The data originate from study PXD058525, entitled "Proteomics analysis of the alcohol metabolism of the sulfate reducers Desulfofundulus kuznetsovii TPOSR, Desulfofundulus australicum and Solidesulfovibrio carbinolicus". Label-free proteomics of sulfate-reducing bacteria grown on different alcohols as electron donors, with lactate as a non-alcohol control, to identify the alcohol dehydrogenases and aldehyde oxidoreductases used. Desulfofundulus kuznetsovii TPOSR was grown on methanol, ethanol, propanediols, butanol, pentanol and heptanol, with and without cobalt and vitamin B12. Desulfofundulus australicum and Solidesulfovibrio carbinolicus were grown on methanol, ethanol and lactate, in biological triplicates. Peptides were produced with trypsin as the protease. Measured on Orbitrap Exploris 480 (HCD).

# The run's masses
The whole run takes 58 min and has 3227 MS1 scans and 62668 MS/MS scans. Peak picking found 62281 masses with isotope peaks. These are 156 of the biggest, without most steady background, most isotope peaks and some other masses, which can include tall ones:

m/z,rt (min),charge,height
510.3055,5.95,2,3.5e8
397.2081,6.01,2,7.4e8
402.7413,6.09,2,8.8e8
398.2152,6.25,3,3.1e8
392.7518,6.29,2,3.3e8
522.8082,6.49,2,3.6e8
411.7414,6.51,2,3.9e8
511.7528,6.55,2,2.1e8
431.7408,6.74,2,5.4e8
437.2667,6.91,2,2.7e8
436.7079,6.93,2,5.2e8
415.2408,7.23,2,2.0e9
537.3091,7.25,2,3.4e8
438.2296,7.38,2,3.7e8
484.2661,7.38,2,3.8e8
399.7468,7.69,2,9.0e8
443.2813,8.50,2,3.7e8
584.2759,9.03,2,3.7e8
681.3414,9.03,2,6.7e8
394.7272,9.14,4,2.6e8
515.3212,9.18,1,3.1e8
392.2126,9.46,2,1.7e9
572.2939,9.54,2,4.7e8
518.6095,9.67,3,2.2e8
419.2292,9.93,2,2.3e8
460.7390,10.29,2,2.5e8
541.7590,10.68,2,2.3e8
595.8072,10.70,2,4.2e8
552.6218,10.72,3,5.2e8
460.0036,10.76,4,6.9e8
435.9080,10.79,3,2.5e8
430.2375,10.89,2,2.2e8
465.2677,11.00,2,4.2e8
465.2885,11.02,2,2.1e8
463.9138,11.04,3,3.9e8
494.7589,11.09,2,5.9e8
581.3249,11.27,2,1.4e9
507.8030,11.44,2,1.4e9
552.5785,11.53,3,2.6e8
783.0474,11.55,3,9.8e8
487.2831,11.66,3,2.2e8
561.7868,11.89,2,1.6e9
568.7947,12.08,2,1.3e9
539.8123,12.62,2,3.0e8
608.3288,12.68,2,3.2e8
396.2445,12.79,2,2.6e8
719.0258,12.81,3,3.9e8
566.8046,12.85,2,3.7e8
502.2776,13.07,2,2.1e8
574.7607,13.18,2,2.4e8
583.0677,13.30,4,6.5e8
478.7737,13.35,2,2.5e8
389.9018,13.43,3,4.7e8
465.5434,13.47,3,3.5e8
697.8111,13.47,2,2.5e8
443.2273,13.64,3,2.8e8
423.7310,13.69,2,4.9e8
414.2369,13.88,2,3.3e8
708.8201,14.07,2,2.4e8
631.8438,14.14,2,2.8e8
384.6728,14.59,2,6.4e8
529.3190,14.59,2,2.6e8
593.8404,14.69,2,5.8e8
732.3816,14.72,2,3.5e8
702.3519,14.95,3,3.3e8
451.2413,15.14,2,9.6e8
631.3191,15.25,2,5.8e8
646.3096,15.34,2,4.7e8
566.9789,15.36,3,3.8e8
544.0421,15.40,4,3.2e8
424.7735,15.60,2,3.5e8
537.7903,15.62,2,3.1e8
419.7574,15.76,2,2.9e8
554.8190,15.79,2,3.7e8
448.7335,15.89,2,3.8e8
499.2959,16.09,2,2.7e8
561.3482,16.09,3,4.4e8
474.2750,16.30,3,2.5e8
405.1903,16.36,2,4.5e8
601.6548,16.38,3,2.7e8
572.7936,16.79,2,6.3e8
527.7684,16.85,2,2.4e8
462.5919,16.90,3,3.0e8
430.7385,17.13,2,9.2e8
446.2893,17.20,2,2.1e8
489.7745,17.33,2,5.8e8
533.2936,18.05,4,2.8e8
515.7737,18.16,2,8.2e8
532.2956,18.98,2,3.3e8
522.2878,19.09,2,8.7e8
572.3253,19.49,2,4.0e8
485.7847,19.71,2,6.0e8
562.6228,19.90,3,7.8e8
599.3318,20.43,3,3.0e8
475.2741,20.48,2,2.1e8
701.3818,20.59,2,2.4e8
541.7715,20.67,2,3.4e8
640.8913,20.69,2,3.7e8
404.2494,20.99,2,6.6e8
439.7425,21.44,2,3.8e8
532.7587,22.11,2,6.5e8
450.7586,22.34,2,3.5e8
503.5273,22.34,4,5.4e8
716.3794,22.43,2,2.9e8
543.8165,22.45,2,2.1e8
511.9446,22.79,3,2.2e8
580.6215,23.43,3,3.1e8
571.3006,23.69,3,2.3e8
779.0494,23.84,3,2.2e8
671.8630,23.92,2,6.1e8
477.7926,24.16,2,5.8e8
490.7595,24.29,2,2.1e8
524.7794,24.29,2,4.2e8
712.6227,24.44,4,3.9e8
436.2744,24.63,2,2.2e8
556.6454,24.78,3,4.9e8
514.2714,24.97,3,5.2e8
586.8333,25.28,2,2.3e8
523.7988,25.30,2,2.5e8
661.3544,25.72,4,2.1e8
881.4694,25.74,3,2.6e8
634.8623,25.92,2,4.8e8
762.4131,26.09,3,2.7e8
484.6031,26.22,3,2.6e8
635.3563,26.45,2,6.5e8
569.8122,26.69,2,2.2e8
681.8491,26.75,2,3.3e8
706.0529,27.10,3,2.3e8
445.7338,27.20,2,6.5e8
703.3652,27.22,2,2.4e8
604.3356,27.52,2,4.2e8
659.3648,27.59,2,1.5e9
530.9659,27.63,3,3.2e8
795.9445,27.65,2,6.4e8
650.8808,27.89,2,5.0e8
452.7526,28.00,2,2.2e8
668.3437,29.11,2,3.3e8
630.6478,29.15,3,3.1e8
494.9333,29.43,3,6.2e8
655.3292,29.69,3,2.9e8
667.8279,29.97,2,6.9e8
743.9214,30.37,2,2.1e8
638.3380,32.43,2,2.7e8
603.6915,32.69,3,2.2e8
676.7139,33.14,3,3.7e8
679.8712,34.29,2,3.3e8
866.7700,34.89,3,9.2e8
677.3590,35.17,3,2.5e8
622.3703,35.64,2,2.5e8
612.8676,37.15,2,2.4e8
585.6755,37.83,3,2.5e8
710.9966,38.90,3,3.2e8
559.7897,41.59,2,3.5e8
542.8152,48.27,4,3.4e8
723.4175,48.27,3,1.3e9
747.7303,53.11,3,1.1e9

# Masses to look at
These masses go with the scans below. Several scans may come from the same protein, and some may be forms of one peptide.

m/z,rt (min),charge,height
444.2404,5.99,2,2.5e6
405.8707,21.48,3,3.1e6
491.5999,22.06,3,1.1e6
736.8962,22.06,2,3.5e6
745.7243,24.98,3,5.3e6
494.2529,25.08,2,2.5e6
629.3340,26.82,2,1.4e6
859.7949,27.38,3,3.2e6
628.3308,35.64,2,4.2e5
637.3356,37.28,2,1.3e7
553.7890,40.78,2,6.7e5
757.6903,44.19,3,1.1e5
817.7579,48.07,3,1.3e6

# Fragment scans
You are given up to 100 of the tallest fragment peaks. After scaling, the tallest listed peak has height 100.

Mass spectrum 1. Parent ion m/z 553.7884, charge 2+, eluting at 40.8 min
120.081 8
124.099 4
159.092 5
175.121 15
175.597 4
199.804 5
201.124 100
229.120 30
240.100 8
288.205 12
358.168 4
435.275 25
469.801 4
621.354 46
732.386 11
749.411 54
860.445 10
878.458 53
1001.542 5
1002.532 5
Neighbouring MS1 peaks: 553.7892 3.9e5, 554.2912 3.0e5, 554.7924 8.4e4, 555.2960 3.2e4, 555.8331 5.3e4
Best match: DLEQWFLR (confidence 99%)
From: Leucine--tRNA ligase (leuS, A0A4P6HP58, Solidesulfovibrio carbinolicus)
Fragment assignments: a2 (201.124), y5 (749.411), y6 (878.458), y4 (621.354), b2 (229.120), y3 (435.275), y1 (175.121), y2 (288.205), y5-17 (732.386), y6-18 (860.445), imm F (120.081), imm W (159.092), b3 (358.168)

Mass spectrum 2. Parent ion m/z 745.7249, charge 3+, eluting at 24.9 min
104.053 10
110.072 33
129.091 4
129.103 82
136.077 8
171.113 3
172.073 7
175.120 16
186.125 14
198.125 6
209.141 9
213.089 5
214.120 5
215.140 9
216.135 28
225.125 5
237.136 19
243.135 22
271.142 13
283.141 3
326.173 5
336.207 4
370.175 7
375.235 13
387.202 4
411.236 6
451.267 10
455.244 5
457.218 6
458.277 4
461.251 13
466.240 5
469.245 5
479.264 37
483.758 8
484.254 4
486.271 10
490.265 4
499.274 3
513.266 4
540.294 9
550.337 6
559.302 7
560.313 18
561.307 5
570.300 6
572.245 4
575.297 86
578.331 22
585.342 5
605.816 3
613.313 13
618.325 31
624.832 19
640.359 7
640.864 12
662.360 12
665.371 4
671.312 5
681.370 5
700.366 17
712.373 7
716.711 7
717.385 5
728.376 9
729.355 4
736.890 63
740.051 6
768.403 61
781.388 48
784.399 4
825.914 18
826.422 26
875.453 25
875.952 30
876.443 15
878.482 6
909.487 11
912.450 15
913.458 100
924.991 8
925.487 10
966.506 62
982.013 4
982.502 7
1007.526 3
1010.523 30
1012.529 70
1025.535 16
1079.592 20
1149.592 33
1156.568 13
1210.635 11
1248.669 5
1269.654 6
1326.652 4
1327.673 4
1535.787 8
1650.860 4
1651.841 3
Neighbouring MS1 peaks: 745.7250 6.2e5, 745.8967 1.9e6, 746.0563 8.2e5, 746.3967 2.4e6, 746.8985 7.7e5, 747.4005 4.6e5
Best match: SKGNVVDPDLMIGKYGADTVR (confidence 99%)
From: Leucine--tRNA ligase (leuS, A0A4P6HP58, Solidesulfovibrio carbinolicus)
Fragment assignments: y9 (966.506), y14^2 (768.403), y7 (781.388), y6 (618.325), y16^2 iso1 (875.952), y19^2 (1010.523), b2 (216.135), y15^2 iso1 (826.422), y16^2 (875.453), y10 (1079.592), y15^2 (825.914), b7 (700.366), b10 (1025.535), y1 (175.120), b9 (912.450), y3 (375.235), internal GNV (271.142), b11 (1156.568), y12^2 (662.360), y11 (1210.635), y8 (909.487), y17^2 iso1 (925.487), b5 (486.271), imm M (104.053), y10^2 (540.294), y17^2 (924.991), y9^2 (483.758), y14 (1535.787), imm Y (136.077), y20^3 (716.711), b4-17 (370.175), p-17^3 (740.051), b2-18 (198.125), b12 (1269.654), internal PDLMI (570.300), internal PDL (326.173), b6 (585.342), y5 (561.307), y8^2 (455.244), b5-17 (469.245), a5 (458.277), y18^2 (982.013), b10^2 (513.266), b4 (387.202), y4 (490.265), y11^2 (605.816), b10-18 (1007.526)

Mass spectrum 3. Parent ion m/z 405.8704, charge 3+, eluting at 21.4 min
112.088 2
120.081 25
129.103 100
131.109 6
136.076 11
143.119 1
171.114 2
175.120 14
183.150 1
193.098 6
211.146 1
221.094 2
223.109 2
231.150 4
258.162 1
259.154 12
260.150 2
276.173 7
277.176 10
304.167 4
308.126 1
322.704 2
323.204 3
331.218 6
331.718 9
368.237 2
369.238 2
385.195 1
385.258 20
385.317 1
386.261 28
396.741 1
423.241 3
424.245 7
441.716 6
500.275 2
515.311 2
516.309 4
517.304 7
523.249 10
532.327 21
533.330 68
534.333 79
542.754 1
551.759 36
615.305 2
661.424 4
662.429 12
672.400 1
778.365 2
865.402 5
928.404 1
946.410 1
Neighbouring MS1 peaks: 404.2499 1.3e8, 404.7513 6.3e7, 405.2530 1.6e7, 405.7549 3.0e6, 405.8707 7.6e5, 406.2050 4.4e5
Best match: LGYSYDWRR (confidence 99%)
From: Leucine--tRNA ligase (leuS, A0A4P6HP58, Solidesulfovibrio carbinolicus)
Fragment assignments: y8^2 (551.759), y1 (175.120), y3^2 (259.154), imm Y (136.076), y7^2 (523.249), y3 (517.304), y2 (331.218), y6^2 (441.716), y6-17 (865.402), y5-17 (778.365), y4-17 (615.305), imm R-17 (112.088), y3-17 (500.275), b2 (171.114), a2 (143.119), y8-18^2 (542.754), internal GYS (308.126)

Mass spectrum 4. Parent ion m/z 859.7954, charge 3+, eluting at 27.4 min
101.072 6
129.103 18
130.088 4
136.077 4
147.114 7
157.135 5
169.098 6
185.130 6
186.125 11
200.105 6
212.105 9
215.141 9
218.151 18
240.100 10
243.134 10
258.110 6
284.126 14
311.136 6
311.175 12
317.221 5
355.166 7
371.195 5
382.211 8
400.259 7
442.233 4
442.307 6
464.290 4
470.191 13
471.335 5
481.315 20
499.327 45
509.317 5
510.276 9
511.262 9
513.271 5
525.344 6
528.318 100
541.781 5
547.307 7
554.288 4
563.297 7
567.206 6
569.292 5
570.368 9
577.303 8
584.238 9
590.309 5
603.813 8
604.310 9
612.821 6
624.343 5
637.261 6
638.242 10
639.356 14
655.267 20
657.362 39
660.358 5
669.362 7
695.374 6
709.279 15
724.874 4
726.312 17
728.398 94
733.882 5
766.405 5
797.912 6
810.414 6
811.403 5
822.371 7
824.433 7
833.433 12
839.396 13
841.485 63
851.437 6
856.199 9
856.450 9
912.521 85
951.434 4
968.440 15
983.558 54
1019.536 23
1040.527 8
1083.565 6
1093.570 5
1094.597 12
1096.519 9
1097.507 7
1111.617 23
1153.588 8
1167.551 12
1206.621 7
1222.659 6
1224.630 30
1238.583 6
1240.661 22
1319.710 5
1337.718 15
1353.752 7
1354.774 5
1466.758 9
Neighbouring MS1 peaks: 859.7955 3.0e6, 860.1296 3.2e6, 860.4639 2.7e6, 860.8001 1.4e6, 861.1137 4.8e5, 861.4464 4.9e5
Best match: GKLTVPADADNAALEQAALAEPNVAK (confidence 99%)
From: Leucine--tRNA ligase (leuS, A0A4P6HP58, Solidesulfovibrio carbinolicus)
Fragment assignments: y5 (528.318), y7 (728.398), y9 (912.521), y8 (841.485), y10 (983.558), b5 (499.327), y6 (657.362), b13 (1224.630), y11 (1111.617), y12 (1240.661), b5-18 (481.315), y2 (218.151), y1-18 (129.103), b14 (1337.718), y6-18 (639.356), internal PAD (284.126), internal PADAD (470.191), internal PNV (311.175), b17^2 (833.433), y11-17 (1094.597), b2 (186.125), internal EQ-18 (240.100), internal LE (243.134), internal PADADN (584.238), b13-17^2 (604.310), internal PN (212.105), b15 (1466.758), internal LT (215.141), b12 (1153.588), b12^2 (577.303), internal PNVA (382.211), b13-18^2 (603.813), y11-18^2 (547.307), b13-18 (1206.621), b17-18^2 (824.433), internal PADA (355.166), y1 (147.114), y13 (1353.752), b4 (400.259), b14^2 (669.362), imm Q (101.072), b2-17 (169.098), b13^2 (612.821), internal QA (200.105), b16^2 (797.912), internal EQ (258.110), y12-18 (1222.659), internal AL (185.130), internal KLTV (442.307), internal LEQ (371.195), b11^2 (541.781), y3 (317.221), a5 (471.335), internal AL-28 (157.135), b15^2 (733.882), b14-18^2 (660.358), b14-18 (1319.710), internal ALEQ (442.233), y1-17 (130.088), b15-18^2 (724.874)

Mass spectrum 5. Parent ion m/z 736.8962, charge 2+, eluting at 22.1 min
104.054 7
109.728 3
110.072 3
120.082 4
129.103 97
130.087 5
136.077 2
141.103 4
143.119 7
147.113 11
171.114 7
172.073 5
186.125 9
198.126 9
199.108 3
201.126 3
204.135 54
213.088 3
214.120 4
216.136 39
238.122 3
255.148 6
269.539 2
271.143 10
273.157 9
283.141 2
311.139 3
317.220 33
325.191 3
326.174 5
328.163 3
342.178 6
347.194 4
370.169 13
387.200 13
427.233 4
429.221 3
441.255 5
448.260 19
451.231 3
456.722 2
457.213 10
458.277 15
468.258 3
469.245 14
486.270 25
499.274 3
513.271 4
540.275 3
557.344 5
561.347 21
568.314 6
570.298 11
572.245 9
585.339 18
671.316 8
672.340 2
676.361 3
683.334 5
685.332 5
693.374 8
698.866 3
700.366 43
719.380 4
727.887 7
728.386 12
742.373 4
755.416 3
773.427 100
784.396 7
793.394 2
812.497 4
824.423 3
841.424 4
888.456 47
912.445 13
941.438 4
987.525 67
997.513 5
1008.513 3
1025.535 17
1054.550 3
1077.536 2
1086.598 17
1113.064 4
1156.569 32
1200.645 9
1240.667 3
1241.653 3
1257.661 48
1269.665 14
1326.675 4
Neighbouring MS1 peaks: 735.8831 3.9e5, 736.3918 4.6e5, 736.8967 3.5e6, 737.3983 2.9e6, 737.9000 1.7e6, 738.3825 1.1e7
Against scan 2, this peptide measures about 762.38 Da lighter. Shared peaks include scan 2's b5, b6, b7, b9, b10, b10^2, b11 and b12. Moved by the same mass: scan 2's y8 to 147.113 (y1 here), y9 to 204.135 (y2 here), y10 to 317.220 (y3 here), y11 to 448.260 (y4 here), y14 to 773.427 (y7 here).
Best match: SKGNVVDPDLMIGK (confidence 99%)
From: Leucine--tRNA ligase (leuS, A0A4P6HP58, Solidesulfovibrio carbinolicus)
Fragment assignments: y7 (773.427), y1-18 (129.103), y9 (987.525), y2 (204.135), y12 (1257.661), y8 (888.456), b7 (700.366), b2 (216.136), y3 (317.220), b11 (1156.569), b5 (486.270), y5 (561.347), y4 (448.260), b6 (585.339), y10 (1086.598), b10 (1025.535), a5 (458.277), b5-17 (469.245), b12 (1269.665), b4-17 (370.169), b9 (912.445), b4 (387.200), p-17^2 (728.386), y1 (147.113), internal PDLMI (570.298), internal PDLM (457.213), internal GNV (271.143), b3 (273.157), b2-18 (198.126), y11 (1200.645), y2-18 (186.125), y13^2 (693.374), p-18^2 (727.887), internal IG-28 (143.119), imm M (104.054), internal IG (171.114), b7-17^2 (342.178), b3-18 (255.148), b6-17 (568.314), a6 (557.344), internal GN (172.073), y1-17 (130.087), internal PDL (326.174), b7-17 (683.334), internal NV (214.120), b13 (1326.675), b10^2 (513.271), b5-18 (468.258), internal DP (213.088), y6 (676.361), y7-18 (755.416), b10-17 (1008.513), b2-17 (199.108), b9^2 (456.722)

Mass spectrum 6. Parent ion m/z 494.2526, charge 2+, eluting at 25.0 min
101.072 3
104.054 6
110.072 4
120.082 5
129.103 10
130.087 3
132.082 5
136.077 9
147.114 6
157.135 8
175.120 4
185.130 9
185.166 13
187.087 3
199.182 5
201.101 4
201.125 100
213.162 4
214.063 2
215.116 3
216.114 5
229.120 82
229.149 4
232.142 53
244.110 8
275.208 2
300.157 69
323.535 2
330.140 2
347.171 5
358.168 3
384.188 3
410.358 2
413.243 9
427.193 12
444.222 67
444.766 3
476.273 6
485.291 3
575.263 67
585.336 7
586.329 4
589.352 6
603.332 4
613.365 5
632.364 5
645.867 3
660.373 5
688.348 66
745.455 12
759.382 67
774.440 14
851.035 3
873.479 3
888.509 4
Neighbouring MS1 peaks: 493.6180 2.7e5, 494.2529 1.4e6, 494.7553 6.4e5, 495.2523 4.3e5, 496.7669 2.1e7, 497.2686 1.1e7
Best match: DLALMPDGR (confidence 99%)
From: Leucine--tRNA ligase (leuS, A0A4P6HP58, Solidesulfovibrio carbinolicus)
Fragment assignments: a2 (201.125), b2 (229.120), b3 (300.157), y7 (759.382), y5 (575.263), y4 (444.222), y6 (688.348), y2 (232.142), y4-17 (427.193), b4 (413.243), internal LA (185.130), internal LA-28 (157.135), imm M (104.054), y3 (347.171), y1 (175.120), y2-17 (215.116), y3-17 (330.140)

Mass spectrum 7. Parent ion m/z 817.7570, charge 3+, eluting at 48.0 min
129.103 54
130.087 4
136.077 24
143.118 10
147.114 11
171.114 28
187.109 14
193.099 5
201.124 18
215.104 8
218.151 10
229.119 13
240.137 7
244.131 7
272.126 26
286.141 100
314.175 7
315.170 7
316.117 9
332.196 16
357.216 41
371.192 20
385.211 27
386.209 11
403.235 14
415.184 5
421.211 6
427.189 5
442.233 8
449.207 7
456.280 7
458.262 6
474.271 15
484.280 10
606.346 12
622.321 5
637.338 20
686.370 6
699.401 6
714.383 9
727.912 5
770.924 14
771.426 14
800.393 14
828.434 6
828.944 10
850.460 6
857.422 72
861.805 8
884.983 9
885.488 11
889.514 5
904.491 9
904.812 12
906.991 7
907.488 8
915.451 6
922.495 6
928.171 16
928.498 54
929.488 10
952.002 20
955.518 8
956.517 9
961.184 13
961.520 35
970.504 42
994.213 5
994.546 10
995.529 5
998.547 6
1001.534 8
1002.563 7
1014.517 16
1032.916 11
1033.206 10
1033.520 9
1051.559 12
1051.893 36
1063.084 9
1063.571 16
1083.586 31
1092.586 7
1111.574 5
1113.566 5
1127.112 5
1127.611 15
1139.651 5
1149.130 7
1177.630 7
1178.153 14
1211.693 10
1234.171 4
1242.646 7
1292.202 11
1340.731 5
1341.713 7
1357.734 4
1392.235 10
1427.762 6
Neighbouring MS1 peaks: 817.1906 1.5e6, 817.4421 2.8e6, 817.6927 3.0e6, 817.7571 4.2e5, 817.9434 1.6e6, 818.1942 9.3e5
Best match: DLGYVGFDEPFAHLLTQGMVIK as its M+1 isotope (confidence 85%)
From: Leucine--tRNA ligase (leuS, A0A4P6HP58, Solidesulfovibrio carbinolicus)
Fragment assignments: b3 (286.141), y1-18 (129.103), imm Y (136.077), y17^2 (952.002), a2 (201.124), b2 (229.119), y1 (147.114), y18^2 (1001.534), b4 (449.207), a4 (421.211), y13^2 (727.912), y10 (1139.651), y12-17 (1340.731), y8 (889.514), y20^2 (1111.574), y1-17 (130.087)

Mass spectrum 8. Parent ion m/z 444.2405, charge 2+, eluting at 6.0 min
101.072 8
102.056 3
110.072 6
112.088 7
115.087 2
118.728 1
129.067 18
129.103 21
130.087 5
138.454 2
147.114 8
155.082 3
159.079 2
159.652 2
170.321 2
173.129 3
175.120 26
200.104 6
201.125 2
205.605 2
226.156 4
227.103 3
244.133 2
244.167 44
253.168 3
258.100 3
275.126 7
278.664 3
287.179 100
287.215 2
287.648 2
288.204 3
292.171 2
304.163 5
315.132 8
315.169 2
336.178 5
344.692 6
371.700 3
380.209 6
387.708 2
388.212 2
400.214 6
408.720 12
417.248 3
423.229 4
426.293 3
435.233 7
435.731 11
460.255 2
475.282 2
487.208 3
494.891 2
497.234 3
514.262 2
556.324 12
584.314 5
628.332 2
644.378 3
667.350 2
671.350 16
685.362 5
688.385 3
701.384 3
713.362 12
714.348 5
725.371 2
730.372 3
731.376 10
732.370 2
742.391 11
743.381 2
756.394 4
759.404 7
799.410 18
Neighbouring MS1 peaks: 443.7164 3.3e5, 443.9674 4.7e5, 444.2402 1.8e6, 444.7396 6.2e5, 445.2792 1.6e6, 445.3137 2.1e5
Best match: AGADIRER (confidence 99%)
From: Leucine--tRNA ligase (leuS, A0A4P6HP58, Solidesulfovibrio carbinolicus)
Fragment assignments: y4^2 (287.179), y1 (175.120), b2 (129.067), y7-17 (799.410), y5-17 (671.350), y7^2 (408.720), y4-17 (556.324), b7 (713.362), y6-17 (742.391), p-17^2 (435.731), b4 (315.132), a2 (101.072), imm R-17 (112.088), y6 (759.404), p-18^2 (435.233), y6^2 (380.209), y7-17^2 (400.214), b3 (200.104), y5^2 (344.692), y2 (304.163), b6 (584.314), a7 (685.362), y5-17^2 (336.178), y4-17^2 (278.664), y6-17^2 (371.700), y5 (688.385), imm E (102.056), internal DIRE (514.262)

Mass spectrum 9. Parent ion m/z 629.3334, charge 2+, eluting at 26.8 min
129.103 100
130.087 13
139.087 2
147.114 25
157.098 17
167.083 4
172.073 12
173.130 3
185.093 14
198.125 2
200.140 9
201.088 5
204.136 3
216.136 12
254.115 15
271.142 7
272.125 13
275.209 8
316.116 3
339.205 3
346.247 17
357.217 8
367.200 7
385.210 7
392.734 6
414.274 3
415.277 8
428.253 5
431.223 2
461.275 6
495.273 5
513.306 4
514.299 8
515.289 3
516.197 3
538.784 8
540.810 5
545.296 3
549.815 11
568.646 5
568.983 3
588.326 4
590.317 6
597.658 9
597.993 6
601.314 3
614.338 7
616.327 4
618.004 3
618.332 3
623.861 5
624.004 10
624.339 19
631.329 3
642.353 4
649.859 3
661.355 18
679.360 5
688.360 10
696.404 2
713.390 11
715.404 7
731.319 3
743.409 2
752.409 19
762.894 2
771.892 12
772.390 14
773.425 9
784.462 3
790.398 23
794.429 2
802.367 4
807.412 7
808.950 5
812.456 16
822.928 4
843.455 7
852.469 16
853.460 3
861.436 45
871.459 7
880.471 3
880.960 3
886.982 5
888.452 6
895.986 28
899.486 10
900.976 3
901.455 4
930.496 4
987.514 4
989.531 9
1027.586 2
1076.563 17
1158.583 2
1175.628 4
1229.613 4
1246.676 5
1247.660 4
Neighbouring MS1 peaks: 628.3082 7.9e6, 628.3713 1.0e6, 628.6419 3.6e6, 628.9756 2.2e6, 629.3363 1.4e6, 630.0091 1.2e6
Relative to scan 5, the neutral mass is about 215.13 Da lighter. Shared peaks include scan 5's y1, y2, y7, y8 and y9. Moved by the same mass: scan 5's b4 to 172.073 (b2 here), b5 to 271.142 (b3 here).
Best match: GNVVDPDLMIGK (confidence 90%)
From: Leucine--tRNA ligase (leuS, A0A4P6HP58, Solidesulfovibrio carbinolicus)
Fragment assignments: y1-18 (129.103), y1 (147.114), b3-17 (254.115), y1-17 (130.087), b2 (172.073), y7 (773.425), b3 (271.142), y8 (888.452), y9 (987.514), y2 (204.136)

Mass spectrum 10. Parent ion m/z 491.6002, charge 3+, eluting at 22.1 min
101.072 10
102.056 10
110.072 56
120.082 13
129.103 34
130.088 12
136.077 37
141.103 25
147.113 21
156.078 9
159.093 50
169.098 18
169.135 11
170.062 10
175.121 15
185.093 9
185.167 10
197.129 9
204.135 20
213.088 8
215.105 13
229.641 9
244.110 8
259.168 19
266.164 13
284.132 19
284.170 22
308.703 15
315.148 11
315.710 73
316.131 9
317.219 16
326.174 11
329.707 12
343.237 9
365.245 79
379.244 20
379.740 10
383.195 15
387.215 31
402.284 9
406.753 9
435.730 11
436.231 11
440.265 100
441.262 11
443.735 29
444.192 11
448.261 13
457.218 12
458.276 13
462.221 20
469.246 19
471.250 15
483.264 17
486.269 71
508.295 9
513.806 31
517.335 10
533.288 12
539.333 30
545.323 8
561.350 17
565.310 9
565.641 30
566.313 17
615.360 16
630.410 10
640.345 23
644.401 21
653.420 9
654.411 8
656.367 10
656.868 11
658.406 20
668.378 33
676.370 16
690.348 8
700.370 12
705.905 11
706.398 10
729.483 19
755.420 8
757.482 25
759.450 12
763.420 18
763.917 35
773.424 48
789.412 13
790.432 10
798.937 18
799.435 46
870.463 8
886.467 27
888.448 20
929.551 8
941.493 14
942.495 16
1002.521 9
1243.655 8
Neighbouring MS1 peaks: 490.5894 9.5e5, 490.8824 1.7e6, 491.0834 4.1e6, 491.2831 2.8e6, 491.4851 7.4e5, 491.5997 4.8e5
Same neutral mass as scan 5, at another charge and at about the same time. Shared peaks include scan 5's y1, y2, y3, y4, y5, y6, y7 and y8.
Best match: SKGNVVDPDLMIGK (confidence 99%)
From: Leucine--tRNA ligase (leuS, A0A4P6HP58, Solidesulfovibrio carbinolicus)
Fragment assignments: b5 (486.269), y7 (773.424), y1-18 (129.103), y7^2 (387.215), b6-18^2 (284.170), y1 (147.113), y2 (204.135), y8 (888.448), b5-17 (469.246), y5 (561.350), y3 (317.219), y6 (676.370), a5 (458.276), y4 (448.261), y1-17 (130.088), b7 (700.370), y8-18^2 iso1 (436.231), y8-18^2 (435.730), y7-18 (755.420)
Apparently also in the isolation window: AGWEVPAPR (2+), giving y1 (175.121), b3 (315.148), y4 (440.265), b4 (444.192), y5 (539.333), y6 (668.378)

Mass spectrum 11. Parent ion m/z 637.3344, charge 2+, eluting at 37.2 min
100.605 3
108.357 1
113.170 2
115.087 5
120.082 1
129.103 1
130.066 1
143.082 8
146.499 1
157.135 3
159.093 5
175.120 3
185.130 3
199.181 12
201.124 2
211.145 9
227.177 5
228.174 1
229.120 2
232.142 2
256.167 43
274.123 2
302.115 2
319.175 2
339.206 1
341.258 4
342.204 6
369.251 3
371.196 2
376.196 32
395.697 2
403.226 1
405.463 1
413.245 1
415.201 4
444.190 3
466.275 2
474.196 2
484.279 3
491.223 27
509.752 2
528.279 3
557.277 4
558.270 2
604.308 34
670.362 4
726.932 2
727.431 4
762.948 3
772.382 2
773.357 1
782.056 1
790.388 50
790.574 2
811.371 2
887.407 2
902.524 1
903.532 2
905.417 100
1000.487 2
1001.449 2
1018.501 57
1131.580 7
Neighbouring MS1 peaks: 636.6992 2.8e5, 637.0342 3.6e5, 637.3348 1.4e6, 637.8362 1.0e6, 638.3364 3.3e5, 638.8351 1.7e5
Best match: AAIIDWLDGSGR (confidence 99%)
From: Leucine--tRNA ligase (leuS, A0A4P6HP58, Solidesulfovibrio carbinolicus)
Fragment assignments: y8 (905.417), y9 (1018.501), y7 (790.388), b3 (256.167), y6 (604.308), y4 (376.196), y5 (491.223), internal II-28 (199.181), b2 (143.082), y10 (1131.580), internal IID (342.204), internal II (227.177), a2 (115.087), imm W (159.093), b6 (670.362), internal IDW (415.201), a4 (341.258), internal AI-28 (157.135), y1 (175.120), b4 (369.251), internal AI (185.130), b5 (484.279), internal DW (302.115), y7^2 (395.697), y2 (232.142), y8-18 (887.407), y3 (319.175), y5-17 (474.196), internal DW-28 (274.123), y7-18 (772.382), internal ID-28 (201.124), y9^2 (509.752), y9-18 (1000.487), internal ID (229.120), internal AIID (413.245), y7-17 (773.357), a3 (228.174)

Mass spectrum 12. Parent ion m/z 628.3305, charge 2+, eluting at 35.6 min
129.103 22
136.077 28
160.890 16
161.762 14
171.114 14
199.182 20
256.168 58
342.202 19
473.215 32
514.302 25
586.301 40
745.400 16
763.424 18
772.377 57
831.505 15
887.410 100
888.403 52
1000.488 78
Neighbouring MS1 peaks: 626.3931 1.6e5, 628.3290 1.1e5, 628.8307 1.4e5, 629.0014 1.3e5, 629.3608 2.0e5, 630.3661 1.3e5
Best match: AAIIDWLD(-h2o)GSGR (confidence 20%); alternatively AAIIDWLDGS(-h2o)GR (confidence 15%)
The peaks do not settle the modification site.
From: Leucine--tRNA ligase (leuS, A0A4P6HP58, Solidesulfovibrio carbinolicus), if the peptide is right
Fragment assignments (first sequence): y8 (887.410), y9 (1000.488), b3 (256.168), y7 (772.377), y6 (586.301), y5 (473.215)

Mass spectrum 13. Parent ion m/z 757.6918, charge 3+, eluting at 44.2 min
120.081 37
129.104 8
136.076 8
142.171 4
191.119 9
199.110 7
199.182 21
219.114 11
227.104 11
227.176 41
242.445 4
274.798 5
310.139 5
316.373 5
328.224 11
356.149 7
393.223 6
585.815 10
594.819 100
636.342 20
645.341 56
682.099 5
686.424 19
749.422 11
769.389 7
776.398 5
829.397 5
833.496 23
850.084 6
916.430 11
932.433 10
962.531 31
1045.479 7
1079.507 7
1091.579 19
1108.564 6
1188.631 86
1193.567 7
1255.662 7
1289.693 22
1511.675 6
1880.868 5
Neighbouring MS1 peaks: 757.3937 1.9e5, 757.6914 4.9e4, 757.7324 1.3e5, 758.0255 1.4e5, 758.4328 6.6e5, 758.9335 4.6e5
Best match: RETDTLDTFFESSWYFAR (confidence 85%)
From: Leucine--tRNA ligase (leuS, A0A4P6HP58, Solidesulfovibrio carbinolicus)
Fragment assignments: imm F (120.081), y7 (916.430), b8 (932.433), imm Y (136.076), b9 (1079.507), y8 (1045.479), b13-18 (1511.675), y3 (393.223), y6 (829.397)
Apparently also in the isolation window: LLTPEEFGDIILR (2+), giving b2 (227.176), b3 (328.224), y6 (686.424), y8 (962.531), y9 (1091.579), y10 (1188.631)

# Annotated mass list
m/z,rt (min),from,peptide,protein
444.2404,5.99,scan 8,AGADIRER,leuS
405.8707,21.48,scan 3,LGYSYDWRR,leuS
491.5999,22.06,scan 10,SKGNVVDPDLMIGK,leuS
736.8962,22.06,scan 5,SKGNVVDPDLMIGK,leuS
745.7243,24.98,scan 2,SKGNVVDPDLMIGKYGADTVR,leuS
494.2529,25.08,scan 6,DLALMPDGR,leuS
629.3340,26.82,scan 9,GNVVDPDLMIGK,leuS
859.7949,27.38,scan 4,GKLTVPADADNAALEQAALAEPNVAK,leuS
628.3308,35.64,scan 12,AAIIDWLD(-h2o)GSGR (only a guess),"leuS, if the peptide is right"
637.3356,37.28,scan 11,AAIIDWLDGSGR,leuS
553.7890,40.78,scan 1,DLEQWFLR,leuS
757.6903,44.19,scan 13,RETDTLDTFFESSWYFAR,leuS
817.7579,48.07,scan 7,DLGYVGFDEPFAHLLTQGMVIK as its M+1 isotope,leuS

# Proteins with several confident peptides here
- Scans 1, 2, 3, 4, 5, 6, 7, 8, 9, 10, 11 and 13: 11 peptides of Leucine--tRNA ligase (leuS, A0A4P6HP58, Solidesulfovibrio carbinolicus). These scans cover residues 114-122, 186-193, 404-415, 464-472, 495-512, 560-581, 589-609, 686-693 and 789-814 of its 837 residues. Scan 12 may belong here too.